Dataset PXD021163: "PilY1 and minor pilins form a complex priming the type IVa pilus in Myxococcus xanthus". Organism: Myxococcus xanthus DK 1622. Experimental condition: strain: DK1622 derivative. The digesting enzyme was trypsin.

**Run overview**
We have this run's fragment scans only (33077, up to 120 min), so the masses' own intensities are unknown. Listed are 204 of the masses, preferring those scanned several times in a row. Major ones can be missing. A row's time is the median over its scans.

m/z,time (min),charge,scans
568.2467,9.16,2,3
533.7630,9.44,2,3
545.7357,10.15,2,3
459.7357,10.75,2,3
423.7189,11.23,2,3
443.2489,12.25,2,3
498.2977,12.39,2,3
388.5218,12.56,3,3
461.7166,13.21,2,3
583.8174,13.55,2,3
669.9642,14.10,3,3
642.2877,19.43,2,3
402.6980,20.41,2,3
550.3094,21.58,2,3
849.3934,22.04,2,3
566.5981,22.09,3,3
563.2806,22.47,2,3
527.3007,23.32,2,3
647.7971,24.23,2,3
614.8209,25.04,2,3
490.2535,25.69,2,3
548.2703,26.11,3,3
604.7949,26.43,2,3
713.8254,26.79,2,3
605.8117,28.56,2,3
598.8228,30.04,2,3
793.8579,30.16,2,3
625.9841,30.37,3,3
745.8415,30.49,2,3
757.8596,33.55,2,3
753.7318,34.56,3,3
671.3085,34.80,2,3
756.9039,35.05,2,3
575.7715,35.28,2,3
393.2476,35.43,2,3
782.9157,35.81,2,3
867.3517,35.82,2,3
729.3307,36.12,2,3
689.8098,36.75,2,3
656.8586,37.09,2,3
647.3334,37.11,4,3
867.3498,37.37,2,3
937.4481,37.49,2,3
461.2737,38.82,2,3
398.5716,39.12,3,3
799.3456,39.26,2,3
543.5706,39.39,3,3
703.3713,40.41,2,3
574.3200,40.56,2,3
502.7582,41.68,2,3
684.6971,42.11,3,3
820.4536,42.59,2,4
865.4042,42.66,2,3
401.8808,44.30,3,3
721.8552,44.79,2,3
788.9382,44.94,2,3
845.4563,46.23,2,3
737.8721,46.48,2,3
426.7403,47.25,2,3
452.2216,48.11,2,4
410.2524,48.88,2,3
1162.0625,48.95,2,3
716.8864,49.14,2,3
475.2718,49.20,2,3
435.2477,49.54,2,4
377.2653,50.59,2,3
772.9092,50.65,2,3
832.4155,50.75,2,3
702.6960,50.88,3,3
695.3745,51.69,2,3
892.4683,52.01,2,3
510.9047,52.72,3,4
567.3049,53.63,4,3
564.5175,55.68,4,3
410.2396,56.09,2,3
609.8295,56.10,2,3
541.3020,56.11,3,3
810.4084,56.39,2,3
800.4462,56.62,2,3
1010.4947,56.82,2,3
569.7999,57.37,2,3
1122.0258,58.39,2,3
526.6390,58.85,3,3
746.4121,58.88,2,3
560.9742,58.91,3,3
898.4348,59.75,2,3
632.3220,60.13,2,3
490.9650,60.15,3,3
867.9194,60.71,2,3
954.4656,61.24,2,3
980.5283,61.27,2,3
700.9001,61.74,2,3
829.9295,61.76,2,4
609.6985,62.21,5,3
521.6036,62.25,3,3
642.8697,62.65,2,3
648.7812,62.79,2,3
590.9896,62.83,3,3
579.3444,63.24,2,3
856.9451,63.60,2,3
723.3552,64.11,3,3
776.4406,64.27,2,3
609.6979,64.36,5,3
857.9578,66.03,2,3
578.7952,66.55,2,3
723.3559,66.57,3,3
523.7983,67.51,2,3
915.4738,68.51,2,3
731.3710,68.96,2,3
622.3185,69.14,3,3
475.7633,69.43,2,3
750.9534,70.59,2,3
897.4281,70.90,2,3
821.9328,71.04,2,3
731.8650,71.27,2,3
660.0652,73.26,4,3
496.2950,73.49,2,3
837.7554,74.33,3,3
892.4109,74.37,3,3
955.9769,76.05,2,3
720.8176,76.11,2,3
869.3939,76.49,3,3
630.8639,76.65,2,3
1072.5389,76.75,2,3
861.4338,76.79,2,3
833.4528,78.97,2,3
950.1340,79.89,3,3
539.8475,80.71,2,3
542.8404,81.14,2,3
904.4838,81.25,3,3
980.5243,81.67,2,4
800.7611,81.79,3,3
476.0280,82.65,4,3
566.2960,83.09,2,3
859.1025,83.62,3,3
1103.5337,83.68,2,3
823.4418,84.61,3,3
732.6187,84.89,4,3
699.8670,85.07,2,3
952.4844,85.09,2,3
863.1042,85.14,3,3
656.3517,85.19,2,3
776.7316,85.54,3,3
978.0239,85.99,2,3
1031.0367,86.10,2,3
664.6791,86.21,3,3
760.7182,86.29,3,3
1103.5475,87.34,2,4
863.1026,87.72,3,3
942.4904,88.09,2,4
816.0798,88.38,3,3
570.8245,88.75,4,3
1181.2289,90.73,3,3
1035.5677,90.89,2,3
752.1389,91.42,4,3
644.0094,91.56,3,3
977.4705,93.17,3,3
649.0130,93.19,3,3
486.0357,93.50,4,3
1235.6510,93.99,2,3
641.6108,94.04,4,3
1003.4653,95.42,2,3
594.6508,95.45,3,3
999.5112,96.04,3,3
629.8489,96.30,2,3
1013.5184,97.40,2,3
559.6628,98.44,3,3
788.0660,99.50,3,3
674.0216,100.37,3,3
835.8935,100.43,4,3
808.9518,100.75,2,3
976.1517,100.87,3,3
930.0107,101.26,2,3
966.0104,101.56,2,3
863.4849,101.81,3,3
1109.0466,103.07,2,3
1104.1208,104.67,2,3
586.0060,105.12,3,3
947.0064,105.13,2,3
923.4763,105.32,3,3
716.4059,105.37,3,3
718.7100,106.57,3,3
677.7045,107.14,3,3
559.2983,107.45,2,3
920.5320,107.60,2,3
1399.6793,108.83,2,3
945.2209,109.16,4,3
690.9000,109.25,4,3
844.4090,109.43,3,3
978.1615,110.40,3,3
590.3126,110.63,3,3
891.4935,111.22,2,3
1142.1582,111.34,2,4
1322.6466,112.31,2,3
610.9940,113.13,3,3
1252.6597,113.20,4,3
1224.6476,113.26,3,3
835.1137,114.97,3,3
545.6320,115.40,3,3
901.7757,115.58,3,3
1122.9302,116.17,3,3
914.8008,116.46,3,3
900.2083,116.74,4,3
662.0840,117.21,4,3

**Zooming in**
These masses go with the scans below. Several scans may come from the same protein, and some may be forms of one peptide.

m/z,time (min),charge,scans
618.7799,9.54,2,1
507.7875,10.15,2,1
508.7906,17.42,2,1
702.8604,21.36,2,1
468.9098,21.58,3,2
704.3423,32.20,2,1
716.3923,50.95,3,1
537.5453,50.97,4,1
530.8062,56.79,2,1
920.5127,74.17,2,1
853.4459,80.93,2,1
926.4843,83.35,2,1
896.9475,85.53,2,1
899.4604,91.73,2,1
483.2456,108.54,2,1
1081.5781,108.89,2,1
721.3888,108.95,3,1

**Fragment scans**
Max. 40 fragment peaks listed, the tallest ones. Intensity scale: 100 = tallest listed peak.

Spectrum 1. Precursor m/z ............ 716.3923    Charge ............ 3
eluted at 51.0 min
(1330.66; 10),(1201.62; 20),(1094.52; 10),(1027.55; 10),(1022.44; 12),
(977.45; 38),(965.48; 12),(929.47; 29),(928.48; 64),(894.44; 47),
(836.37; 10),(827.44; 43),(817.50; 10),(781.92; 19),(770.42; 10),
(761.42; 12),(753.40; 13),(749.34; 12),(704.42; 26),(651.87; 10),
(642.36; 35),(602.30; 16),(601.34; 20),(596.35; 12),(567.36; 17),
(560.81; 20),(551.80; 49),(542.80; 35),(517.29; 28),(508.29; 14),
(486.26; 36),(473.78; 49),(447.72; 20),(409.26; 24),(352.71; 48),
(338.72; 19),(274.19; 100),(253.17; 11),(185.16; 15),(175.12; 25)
Annotated peaks: 175.12 = y1, 253.17 = b2-NH3, 274.19 = y2, 352.71 = b6 2+, 409.26 = b7 2+, 473.78 = b8 2+, 486.26 = y4, 508.29 = b9-H2O 2+, 517.29 = b9 2+, 551.80 = b10-H2O 2+, 560.81 = b10 2+, 567.36 = b5, 601.34 = b11-H2O 2+, 642.36 = y6, 651.87 = b12-H2O 2+, 704.42 = b6, 770.42 = y7, 781.92 = b15 2+, 817.50 = b7, 827.44 = y8, 928.48 = y9, 1027.55 = y10, 1201.62 = y12, 1330.66 = y13
Likeliest peptide: LRPSLHLESSVTGQGVPDVR, probability 0.99
Source protein: SNF2/helicase domain protein (MXAN_2859, Q1D8F3)

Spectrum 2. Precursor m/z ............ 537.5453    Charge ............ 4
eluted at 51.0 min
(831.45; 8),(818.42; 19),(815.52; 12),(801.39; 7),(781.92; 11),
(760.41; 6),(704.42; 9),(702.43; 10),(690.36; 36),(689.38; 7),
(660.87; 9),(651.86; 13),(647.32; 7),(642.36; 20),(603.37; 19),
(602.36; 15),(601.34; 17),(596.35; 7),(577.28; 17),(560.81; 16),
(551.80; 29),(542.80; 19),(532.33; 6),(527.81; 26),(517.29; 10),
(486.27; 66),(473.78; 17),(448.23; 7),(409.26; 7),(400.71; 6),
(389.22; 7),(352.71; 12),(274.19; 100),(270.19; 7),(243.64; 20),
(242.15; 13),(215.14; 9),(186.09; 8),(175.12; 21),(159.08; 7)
The same neutral mass as scan 1, in a different charge state and at about the same time. Recurring here: that scan's b8 2+, b9 2+, b10 2+, b15 2+, y1, y2, y4 and y6.
Annotated peaks: 159.08 = internal TG, 175.12 = y1, 186.09 = internal GQ, 243.64 = y4 2+, 270.19 = b2, 274.19 = y2, 352.71 = b6 2+, 389.22 = y3, 409.26 = b7 2+, 473.78 = b8 2+, 486.27 = y4, 517.29 = b9 2+, 551.80 = b10-H2O 2+, 560.81 = b10 2+, 601.34 = b11-H2O 2+, 642.36 = y6, 651.86 = b12-H2O 2+, 660.87 = b12 2+, 689.38 = b13 2+, 704.42 = b6, 781.92 = b15 2+, 831.45 = b16 2+
Likeliest peptide: LRPSLHLESSVTGQGVPDVR, probability 0.99
Source protein: SNF2/helicase domain protein (MXAN_2859, Q1D8F3)

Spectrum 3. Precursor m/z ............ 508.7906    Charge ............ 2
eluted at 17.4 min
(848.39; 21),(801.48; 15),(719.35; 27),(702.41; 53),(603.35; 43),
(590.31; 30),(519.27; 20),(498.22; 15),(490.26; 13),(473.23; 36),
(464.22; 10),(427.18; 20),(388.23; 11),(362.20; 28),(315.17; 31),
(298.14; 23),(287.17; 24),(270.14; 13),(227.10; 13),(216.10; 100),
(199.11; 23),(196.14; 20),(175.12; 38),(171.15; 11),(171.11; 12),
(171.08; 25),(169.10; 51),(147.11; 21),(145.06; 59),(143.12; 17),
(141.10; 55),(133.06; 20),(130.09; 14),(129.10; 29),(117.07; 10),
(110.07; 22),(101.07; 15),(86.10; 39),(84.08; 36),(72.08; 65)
Annotated peaks: 72.08 = immonium V, 84.08 = immonium K-NH3, 86.10 = immonium L/I, 101.07 = immonium Q, 117.07 = a2, 129.10 = y1-H2O, 130.09 = y1-NH3, 143.12 = internal AV-CO, 145.06 = b2, 147.11 = y1, 171.11 = internal AV, 216.10 = b3, 287.17 = a4, 315.17 = b4, 362.20 = y3, 490.26 = y4, 603.35 = y5, 702.41 = y6, 801.48 = y7
Likeliest peptide: SGAVVLQSQK, probability 0.99
Source protein: SNF2/helicase domain protein (MXAN_2859, Q1D8F3)

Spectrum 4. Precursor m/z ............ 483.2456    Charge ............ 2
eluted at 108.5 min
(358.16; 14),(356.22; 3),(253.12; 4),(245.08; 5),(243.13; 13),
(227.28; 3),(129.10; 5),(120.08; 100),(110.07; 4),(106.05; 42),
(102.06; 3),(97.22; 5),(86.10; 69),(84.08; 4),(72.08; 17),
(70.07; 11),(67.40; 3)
Annotated peaks: 86.10 = immonium L/I, 102.06 = a1, 106.05 = y1, 120.08 = immonium F, 243.13 = internal LE, 245.08 = b2, 253.12 = y2, 356.22 = internal LLE, 358.16 = b3
Likeliest peptide: EDLLELFS, probability 0.98
Source protein: SNF2/helicase domain protein (MXAN_2859, Q1D8F3)

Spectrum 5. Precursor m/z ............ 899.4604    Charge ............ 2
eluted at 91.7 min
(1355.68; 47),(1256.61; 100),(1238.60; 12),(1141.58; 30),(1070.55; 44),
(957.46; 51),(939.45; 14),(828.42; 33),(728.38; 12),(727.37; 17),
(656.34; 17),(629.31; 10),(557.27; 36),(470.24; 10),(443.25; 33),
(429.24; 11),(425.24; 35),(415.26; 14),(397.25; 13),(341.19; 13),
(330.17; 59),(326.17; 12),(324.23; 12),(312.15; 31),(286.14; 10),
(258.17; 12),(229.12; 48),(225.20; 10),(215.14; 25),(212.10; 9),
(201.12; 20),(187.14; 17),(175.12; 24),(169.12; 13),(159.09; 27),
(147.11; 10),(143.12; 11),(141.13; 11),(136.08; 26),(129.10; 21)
Annotated peaks: 129.10 = y1-H2O, 147.11 = y1, 187.14 = internal TL-CO, 201.12 = a2, 215.14 = internal TL, 229.12 = b2, 286.14 = internal VDA, 312.15 = b3-H2O, 330.17 = b3, 341.19 = y3, 415.26 = a4, 425.24 = b4-H2O, 429.24 = internal TLVD, 443.25 = b4, 470.24 = y4, 557.27 = y5, 656.34 = y6, 727.37 = y7, 728.38 = b7, 828.42 = y8, 939.45 = y9-H2O, 957.46 = y9, 1070.55 = y10, 1141.58 = y11, 1238.60 = y12-H2O, 1256.61 = y12, 1355.68 = y13
Likeliest peptide: VETLVDALETAVSEGHK, probability 0.90
Source protein: SNF2/helicase domain protein (MXAN_2859, Q1D8F3)

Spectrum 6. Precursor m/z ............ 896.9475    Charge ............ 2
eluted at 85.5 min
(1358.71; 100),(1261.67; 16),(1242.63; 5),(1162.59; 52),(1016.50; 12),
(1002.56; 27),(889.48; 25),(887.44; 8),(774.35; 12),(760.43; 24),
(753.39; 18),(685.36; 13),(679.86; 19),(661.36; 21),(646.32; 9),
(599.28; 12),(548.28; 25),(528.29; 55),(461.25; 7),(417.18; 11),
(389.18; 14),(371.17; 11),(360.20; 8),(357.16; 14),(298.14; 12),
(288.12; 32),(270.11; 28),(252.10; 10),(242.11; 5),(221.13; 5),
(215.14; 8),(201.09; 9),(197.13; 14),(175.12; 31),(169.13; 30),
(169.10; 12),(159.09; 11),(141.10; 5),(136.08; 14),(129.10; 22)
Annotated peaks: 169.13 = internal PV-CO, 175.12 = y1, 197.13 = internal PV, 270.11 = b3-H2O, 288.12 = b3, 357.16 = internal PVC[Carbamidomethyl], 360.20 = y4, 417.18 = b4-H2O, 461.25 = y5, 548.28 = y6, 599.28 = internal PVC[Carbamidomethyl]LE, 661.36 = y7, 679.86 = y13 2+, 753.39 = y14 2+, 760.43 = y8, 889.48 = y9, 1002.56 = y10, 1162.59 = y11, 1261.67 = y12, 1358.71 = y13
Likeliest peptide: EGTFPVC[Carbamidomethyl]LEVLSTGGAR, probability 0.99
Source protein: Serine/threonine protein kinase (MXAN_1896, Q1DB32)

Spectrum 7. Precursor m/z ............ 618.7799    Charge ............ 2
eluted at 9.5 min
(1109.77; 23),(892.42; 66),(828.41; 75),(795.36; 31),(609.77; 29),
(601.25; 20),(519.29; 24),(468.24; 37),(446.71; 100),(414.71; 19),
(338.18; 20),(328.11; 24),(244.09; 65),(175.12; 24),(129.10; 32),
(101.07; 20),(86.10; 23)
Annotated peaks: 101.07 = a1, 175.12 = y1, 244.09 = b2, 328.11 = b3-NH3, 414.71 = y8-CH4SO 2+, 446.71 = y8 2+, 519.29 = y5, 609.77 = precursor-H2O 2+, 795.36 = y7, 828.41 = y8-CH4SO, 892.42 = y8
Likeliest peptide: QDTPM[Oxidation]ETAATR, probability 0.99
Source protein: SNF2/helicase domain protein (MXAN_2859, Q1D8F3)

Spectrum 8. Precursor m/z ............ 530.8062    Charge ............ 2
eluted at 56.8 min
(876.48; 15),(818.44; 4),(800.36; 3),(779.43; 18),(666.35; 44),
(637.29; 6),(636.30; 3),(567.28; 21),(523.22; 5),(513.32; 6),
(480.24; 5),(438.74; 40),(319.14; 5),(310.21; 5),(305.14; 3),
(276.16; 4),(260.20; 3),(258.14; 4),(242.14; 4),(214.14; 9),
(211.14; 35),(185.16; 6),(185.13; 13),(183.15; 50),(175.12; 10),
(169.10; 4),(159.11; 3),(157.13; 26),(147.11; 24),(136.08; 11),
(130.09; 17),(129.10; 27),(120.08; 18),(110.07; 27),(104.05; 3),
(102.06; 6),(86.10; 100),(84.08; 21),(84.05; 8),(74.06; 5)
Annotated peaks: 84.05 = immonium E-H2O, 84.08 = immonium K-NH3, 86.10 = immonium L/I, 102.06 = immonium E, 120.08 = immonium F, 129.10 = y1-H2O, 130.09 = y1-NH3, 147.11 = y1, 157.13 = a2, 169.10 = internal AP, 183.15 = internal PL-CO, 185.13 = b2, 211.14 = internal PL, 258.14 = y2-H2O, 276.16 = y2, 310.21 = internal PLV, 438.74 = y8 2+, 480.24 = y4, 567.28 = y5, 666.35 = y6, 779.43 = y7, 876.48 = y8
Likeliest peptide: LAPLVSGFEK, probability 0.99
Source protein: SNF2/helicase domain protein (MXAN_2859, Q1D8F3)

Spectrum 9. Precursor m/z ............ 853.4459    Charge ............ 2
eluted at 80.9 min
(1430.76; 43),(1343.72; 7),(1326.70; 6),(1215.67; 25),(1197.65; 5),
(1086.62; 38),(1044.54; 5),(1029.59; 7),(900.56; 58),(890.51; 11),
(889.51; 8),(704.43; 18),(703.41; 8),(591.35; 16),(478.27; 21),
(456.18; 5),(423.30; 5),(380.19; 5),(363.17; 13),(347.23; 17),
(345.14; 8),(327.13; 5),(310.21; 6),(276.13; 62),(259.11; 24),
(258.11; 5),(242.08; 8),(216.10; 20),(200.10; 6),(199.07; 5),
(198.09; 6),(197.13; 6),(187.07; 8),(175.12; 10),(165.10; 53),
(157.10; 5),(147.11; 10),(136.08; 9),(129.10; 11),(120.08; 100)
Annotated peaks: 120.08 = immonium F, 129.10 = y1-H2O, 147.11 = y1, 187.07 = internal EG, 197.13 = internal PV, 198.09 = internal QS-H2O, 216.10 = internal QS, 258.11 = internal QE, 259.11 = b2-NH3, 276.13 = b2, 310.21 = internal PVL, 327.13 = internal SQE-H2O, 345.14 = internal SQE, 347.23 = y3, 363.17 = b3, 423.30 = internal PVLL, 478.27 = y4, 591.35 = y5, 704.43 = y6, 900.56 = y8, 1029.59 = y9, 1086.62 = y10, 1197.65 = y11-H2O, 1215.67 = y11, 1326.70 = y12-NH3, 1343.72 = y12, 1430.76 = y13
Likeliest peptide: FQSQEGEPVLLMSLK, probability 0.99
Source protein: SNF2/helicase domain protein (MXAN_2859, Q1D8F3)

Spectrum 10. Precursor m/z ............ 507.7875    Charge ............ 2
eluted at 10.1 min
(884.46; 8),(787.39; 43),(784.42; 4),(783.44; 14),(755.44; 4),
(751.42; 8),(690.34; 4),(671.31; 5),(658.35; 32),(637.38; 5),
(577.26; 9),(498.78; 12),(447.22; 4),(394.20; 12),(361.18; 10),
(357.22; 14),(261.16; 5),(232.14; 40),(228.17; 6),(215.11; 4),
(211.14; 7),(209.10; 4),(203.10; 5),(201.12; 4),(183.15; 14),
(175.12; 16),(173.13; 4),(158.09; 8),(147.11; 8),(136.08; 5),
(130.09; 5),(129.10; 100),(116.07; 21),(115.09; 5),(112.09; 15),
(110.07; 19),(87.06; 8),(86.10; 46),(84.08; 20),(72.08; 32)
Annotated peaks: 86.10 = immonium L/I, 112.09 = immonium R-NH3, 158.09 = y1-NH3, 173.13 = a2, 175.12 = y1, 201.12 = b2, 215.11 = y2-NH3, 232.14 = y2, 357.22 = b3, 361.18 = y3, 498.78 = precursor-H2O 2+, 658.35 = y6, 755.44 = a7, 783.44 = b7, 884.46 = y8-NH3
Likeliest peptide: ISRPISEGR, probability 0.99
Source protein: SNF2/helicase domain protein (MXAN_2859, Q1D8F3)

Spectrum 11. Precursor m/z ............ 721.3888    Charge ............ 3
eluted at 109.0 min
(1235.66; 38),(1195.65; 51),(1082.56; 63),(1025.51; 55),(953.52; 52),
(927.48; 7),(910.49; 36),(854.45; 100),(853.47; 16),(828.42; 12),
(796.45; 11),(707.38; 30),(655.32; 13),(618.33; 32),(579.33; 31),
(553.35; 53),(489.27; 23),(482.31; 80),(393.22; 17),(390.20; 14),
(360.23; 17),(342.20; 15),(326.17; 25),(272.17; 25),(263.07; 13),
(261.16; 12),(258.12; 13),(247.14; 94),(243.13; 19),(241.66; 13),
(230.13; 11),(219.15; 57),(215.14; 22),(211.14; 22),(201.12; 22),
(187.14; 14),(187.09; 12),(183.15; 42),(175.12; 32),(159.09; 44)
Annotated peaks: 159.09 = immonium W, 175.12 = y1, 230.13 = a2, 241.66 = y4 2+, 258.12 = b2, 272.17 = y2, 326.17 = internal PLD, 482.31 = y4, 553.35 = y5, 618.33 = y12 2+, 796.45 = y7, 828.42 = b8, 853.47 = y8, 910.49 = y9, 927.48 = b9, 1025.51 = y10, 1235.66 = y12
Likeliest peptide: AWTEGLGLVPLDGGGWAPLPR, probability 0.90
Source protein: SNF2/helicase domain protein (MXAN_2859, Q1D8F3)
Probable co-eluting peptide: VFLEVFQSVFAR, charge 2, m/z 721.40; its peaks: 247.14 = b2, 360.23 = b3, 393.22 = y3, 489.27 = b4, 579.33 = y5, 707.38 = y6, 854.45 = y7, 953.52 = y8, 1082.56 = y9, 1195.65 = y10

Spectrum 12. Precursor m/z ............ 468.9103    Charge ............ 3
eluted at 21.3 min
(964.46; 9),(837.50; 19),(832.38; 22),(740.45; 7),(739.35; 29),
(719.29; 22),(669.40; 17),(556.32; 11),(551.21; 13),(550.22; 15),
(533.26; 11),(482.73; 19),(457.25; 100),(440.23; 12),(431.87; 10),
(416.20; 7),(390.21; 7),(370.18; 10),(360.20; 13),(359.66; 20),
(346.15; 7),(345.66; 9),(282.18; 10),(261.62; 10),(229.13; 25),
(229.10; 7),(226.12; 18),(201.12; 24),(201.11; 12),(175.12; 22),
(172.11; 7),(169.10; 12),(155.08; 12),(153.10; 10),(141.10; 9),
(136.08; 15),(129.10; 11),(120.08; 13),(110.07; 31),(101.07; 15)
Annotated peaks: 101.07 = a1, 110.07 = immonium H, 141.10 = internal PA-CO, 155.08 = internal PG, 169.10 = internal PA, 172.11 = a2, 175.12 = y1, 229.13 = y4 2+, 282.18 = internal PAL, 359.66 = b7-H2O 2+, 360.20 = y3, 416.20 = b8-H2O 2+, 440.23 = y4-NH3, 457.25 = y4, 550.22 = b5-H2O, 551.21 = b5-NH3, 556.32 = y5, 669.40 = y6, 719.29 = b7-NH3, 832.38 = b8-NH3, 837.50 = y8
Likeliest peptide: QAAC[Carbamidomethyl]HPALVPGQR, probability 0.99
Source protein: SNF2/helicase domain protein (MXAN_2859, Q1D8F3)

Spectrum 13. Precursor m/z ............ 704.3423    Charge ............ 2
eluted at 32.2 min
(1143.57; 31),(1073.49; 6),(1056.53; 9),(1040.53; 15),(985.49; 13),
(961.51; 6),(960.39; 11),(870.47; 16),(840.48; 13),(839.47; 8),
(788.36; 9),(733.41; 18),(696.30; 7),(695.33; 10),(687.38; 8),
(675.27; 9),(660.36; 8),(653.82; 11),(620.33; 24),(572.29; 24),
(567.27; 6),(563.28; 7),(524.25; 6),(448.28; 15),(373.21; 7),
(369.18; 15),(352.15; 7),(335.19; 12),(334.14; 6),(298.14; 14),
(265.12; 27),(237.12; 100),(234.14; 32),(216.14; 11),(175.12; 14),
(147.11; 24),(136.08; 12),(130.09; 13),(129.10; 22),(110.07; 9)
Annotated peaks: 110.07 = immonium H, 129.10 = y1-H2O, 130.09 = y1-NH3, 136.08 = immonium Y, 147.11 = y1, 216.14 = y2-H2O, 234.14 = y2, 237.12 = a2, 265.12 = b2, 334.14 = b3-H2O, 335.19 = y3, 352.15 = b3, 448.28 = y4, 563.28 = y11-H2O 2+, 572.29 = y11 2+, 620.33 = y6, 653.82 = y12 2+, 675.27 = b6, 695.33 = precursor-H2O 2+, 733.41 = y7, 788.36 = b7, 870.47 = y8, 985.49 = y9, 1056.53 = y10, 1073.49 = b10, 1143.57 = y11
Likeliest peptide: TYSADHLGDLTSK, probability 0.99
Source protein: SNF2/helicase domain protein (MXAN_2859, Q1D8F3)

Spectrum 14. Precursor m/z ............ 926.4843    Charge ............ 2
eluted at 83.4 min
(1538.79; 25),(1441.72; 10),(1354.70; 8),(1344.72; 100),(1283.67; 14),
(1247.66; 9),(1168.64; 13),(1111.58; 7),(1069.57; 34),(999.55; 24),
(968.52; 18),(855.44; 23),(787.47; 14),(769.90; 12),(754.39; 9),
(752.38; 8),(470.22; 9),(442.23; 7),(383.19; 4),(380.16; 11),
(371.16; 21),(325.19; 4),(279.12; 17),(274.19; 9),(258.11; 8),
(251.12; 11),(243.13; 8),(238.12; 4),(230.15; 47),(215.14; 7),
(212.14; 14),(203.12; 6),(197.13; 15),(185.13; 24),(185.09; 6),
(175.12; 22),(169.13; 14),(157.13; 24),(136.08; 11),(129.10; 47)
Annotated peaks: 136.08 = immonium Y, 157.13 = a2, 175.12 = y1, 185.13 = b2, 371.16 = internal PSAD, 470.22 = internal PSADV, 754.39 = y6, 769.90 = y14 2+, 855.44 = y7, 968.52 = y8, 1069.57 = y9, 1168.64 = y10, 1283.67 = y11, 1354.70 = y12, 1441.72 = y13, 1538.79 = y14
Likeliest peptide: ALEPSADVTLTTYAIMR, probability 0.99
Source protein: SNF2/helicase domain protein (MXAN_2859, Q1D8F3)

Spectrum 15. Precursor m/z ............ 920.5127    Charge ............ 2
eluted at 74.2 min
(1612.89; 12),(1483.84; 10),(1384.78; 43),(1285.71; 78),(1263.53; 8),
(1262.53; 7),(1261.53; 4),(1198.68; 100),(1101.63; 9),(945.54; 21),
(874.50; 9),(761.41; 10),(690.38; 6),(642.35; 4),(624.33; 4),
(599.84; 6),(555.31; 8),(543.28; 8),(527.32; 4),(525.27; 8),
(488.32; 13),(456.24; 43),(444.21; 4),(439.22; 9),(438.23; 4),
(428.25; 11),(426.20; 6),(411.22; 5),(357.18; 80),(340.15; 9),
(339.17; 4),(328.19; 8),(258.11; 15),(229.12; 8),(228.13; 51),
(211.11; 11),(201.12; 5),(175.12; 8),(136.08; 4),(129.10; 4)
Annotated peaks: 175.12 = y1, 201.12 = internal EV-CO, 211.11 = b2-NH3, 228.13 = b2, 229.12 = internal EV, 258.11 = internal QE, 328.19 = internal EVV, 339.17 = b3-H2O, 340.15 = b3-NH3, 357.18 = b3, 428.25 = a4, 438.23 = b4-H2O, 439.22 = b4-NH3, 456.24 = b4, 488.32 = y4, 527.32 = a5, 555.31 = b5, 599.84 = y12 2+, 624.33 = b6-H2O, 642.35 = b6, 690.38 = y6, 761.41 = y7, 874.50 = y8, 945.54 = y9, 1101.63 = y11, 1198.68 = y12, 1285.71 = y13, 1384.78 = y14, 1483.84 = y15, 1612.89 = y16
Likeliest peptide: VQEVVSPGVALASDTLVR, probability 0.99
Source protein: SNF2/helicase domain protein (MXAN_2859, Q1D8F3)

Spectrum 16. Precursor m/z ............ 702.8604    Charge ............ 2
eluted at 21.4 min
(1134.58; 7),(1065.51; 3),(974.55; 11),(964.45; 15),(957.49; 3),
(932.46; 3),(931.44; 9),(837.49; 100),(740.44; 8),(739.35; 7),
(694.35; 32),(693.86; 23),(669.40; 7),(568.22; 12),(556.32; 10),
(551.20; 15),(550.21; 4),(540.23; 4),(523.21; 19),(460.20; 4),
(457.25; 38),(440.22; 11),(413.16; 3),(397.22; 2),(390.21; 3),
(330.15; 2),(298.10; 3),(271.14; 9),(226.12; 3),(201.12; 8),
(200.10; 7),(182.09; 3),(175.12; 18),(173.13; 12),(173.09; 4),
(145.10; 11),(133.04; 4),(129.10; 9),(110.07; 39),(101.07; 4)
Same neutral mass as scan 12, at another charge and at about the same time. Recurring here: that scan's y1, y4, y5, y6 and y8.
Annotated peaks: 101.07 = a1, 110.07 = immonium H, 133.04 = immonium C(cam), 175.12 = y1, 182.09 = b2-H2O, 200.10 = b2, 271.14 = b3, 298.10 = internal C[Carbamidomethyl]H, 413.16 = b4-H2O, 440.22 = y4-NH3, 457.25 = y4, 550.21 = b5-H2O, 551.20 = b5-NH3, 556.32 = y5, 568.22 = b5, 669.40 = y6, 693.86 = precursor-H2O 2+, 694.35 = precursor-NH3 2+, 740.44 = y7, 837.49 = y8, 931.44 = b9-NH3, 974.55 = y9, 1134.58 = y10
Likeliest peptide: QAAC[Carbamidomethyl]HPALVPGQR, probability 0.99
Source protein: SNF2/helicase domain protein (MXAN_2859, Q1D8F3)

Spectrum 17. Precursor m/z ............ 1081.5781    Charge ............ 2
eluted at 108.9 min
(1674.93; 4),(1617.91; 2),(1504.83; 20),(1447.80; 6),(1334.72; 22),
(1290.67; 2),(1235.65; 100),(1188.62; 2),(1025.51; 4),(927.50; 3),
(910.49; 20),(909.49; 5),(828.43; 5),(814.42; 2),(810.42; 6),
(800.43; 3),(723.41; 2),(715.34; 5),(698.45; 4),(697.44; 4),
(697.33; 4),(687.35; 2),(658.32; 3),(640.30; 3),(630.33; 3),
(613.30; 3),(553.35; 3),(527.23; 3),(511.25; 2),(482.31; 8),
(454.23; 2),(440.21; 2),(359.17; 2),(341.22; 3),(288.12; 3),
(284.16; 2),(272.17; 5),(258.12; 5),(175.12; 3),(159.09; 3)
Same neutral mass as scan 11, at another charge and at about the same time. Shared peaks include scan 11's b9, y1, y2, y4, y5, y9, y10 and y12.
Annotated peaks: 159.09 = immonium W, 175.12 = y1, 258.12 = b2, 272.17 = y2, 288.12 = internal TEG, 341.22 = internal GLGL, 359.17 = b3, 440.21 = internal PLDGG, 482.31 = y4, 527.23 = b5-H2O, 553.35 = y5, 630.33 = a6, 640.30 = b6-H2O, 658.32 = b6, 687.35 = a7, 697.33 = b7-H2O, 715.34 = b7, 800.43 = a8, 810.42 = b8-H2O, 828.43 = b8, 909.49 = b9-H2O, 910.49 = y9, 927.50 = b9, 1025.51 = y10, 1235.65 = y12, 1334.72 = y13, 1447.80 = y14, 1504.83 = y15, 1617.91 = y16, 1674.93 = y17
Likeliest peptide: AWTEGLGLVPLDGGGWAPLPR, probability 0.99
Source protein: SNF2/helicase domain protein (MXAN_2859, Q1D8F3)

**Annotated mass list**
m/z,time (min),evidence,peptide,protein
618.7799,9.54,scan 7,QDTPM[Oxidation]ETAATR,SNF2/helicase domain protein (Q1D8F3)
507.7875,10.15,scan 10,ISRPISEGR,SNF2/helicase domain protein (Q1D8F3)
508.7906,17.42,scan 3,SGAVVLQSQK,SNF2/helicase domain protein (Q1D8F3)
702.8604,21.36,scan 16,QAAC[Carbamidomethyl]HPALVPGQR,SNF2/helicase domain protein (Q1D8F3)
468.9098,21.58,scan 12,QAAC[Carbamidomethyl]HPALVPGQR,SNF2/helicase domain protein (Q1D8F3)
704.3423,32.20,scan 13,TYSADHLGDLTSK,SNF2/helicase domain protein (Q1D8F3)
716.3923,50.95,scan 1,LRPSLHLESSVTGQGVPDVR,SNF2/helicase domain protein (Q1D8F3)
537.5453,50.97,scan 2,LRPSLHLESSVTGQGVPDVR,SNF2/helicase domain protein (Q1D8F3)
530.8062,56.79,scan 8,LAPLVSGFEK,SNF2/helicase domain protein (Q1D8F3)
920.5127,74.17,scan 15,VQEVVSPGVALASDTLVR,SNF2/helicase domain protein (Q1D8F3)
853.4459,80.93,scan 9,FQSQEGEPVLLMSLK,SNF2/helicase domain protein (Q1D8F3)
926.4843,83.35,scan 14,ALEPSADVTLTTYAIMR,SNF2/helicase domain protein (Q1D8F3)
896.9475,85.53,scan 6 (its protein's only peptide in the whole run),EGTFPVC[Carbamidomethyl]LEVLSTGGAR,Serine/threonine protein kinase (Q1DB32) (rests on one peptide)
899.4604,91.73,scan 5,VETLVDALETAVSEGHK,SNF2/helicase domain protein (Q1D8F3)
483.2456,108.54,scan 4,EDLLELFS,SNF2/helicase domain protein (Q1D8F3)
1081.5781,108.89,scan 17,AWTEGLGLVPLDGGGWAPLPR,SNF2/helicase domain protein (Q1D8F3)
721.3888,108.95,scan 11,AWTEGLGLVPLDGGGWAPLPR,SNF2/helicase domain protein (Q1D8F3)

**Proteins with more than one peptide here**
- Scans 1, 2, 3, 4, 5, 7, 8, 9, 10, 11, 12, 13, 14, 15, 16 and 17: 13 peptides of SNF2/helicase domain protein (MXAN_2859, Q1D8F3). These scans cover residues 48-57, 112-122, 247-264, 283-295, 425-444, 469-489, 538-547, 638-654, 732-740, 820-832, 839-855, 897-911 and 995-1002 of its 1002 residues.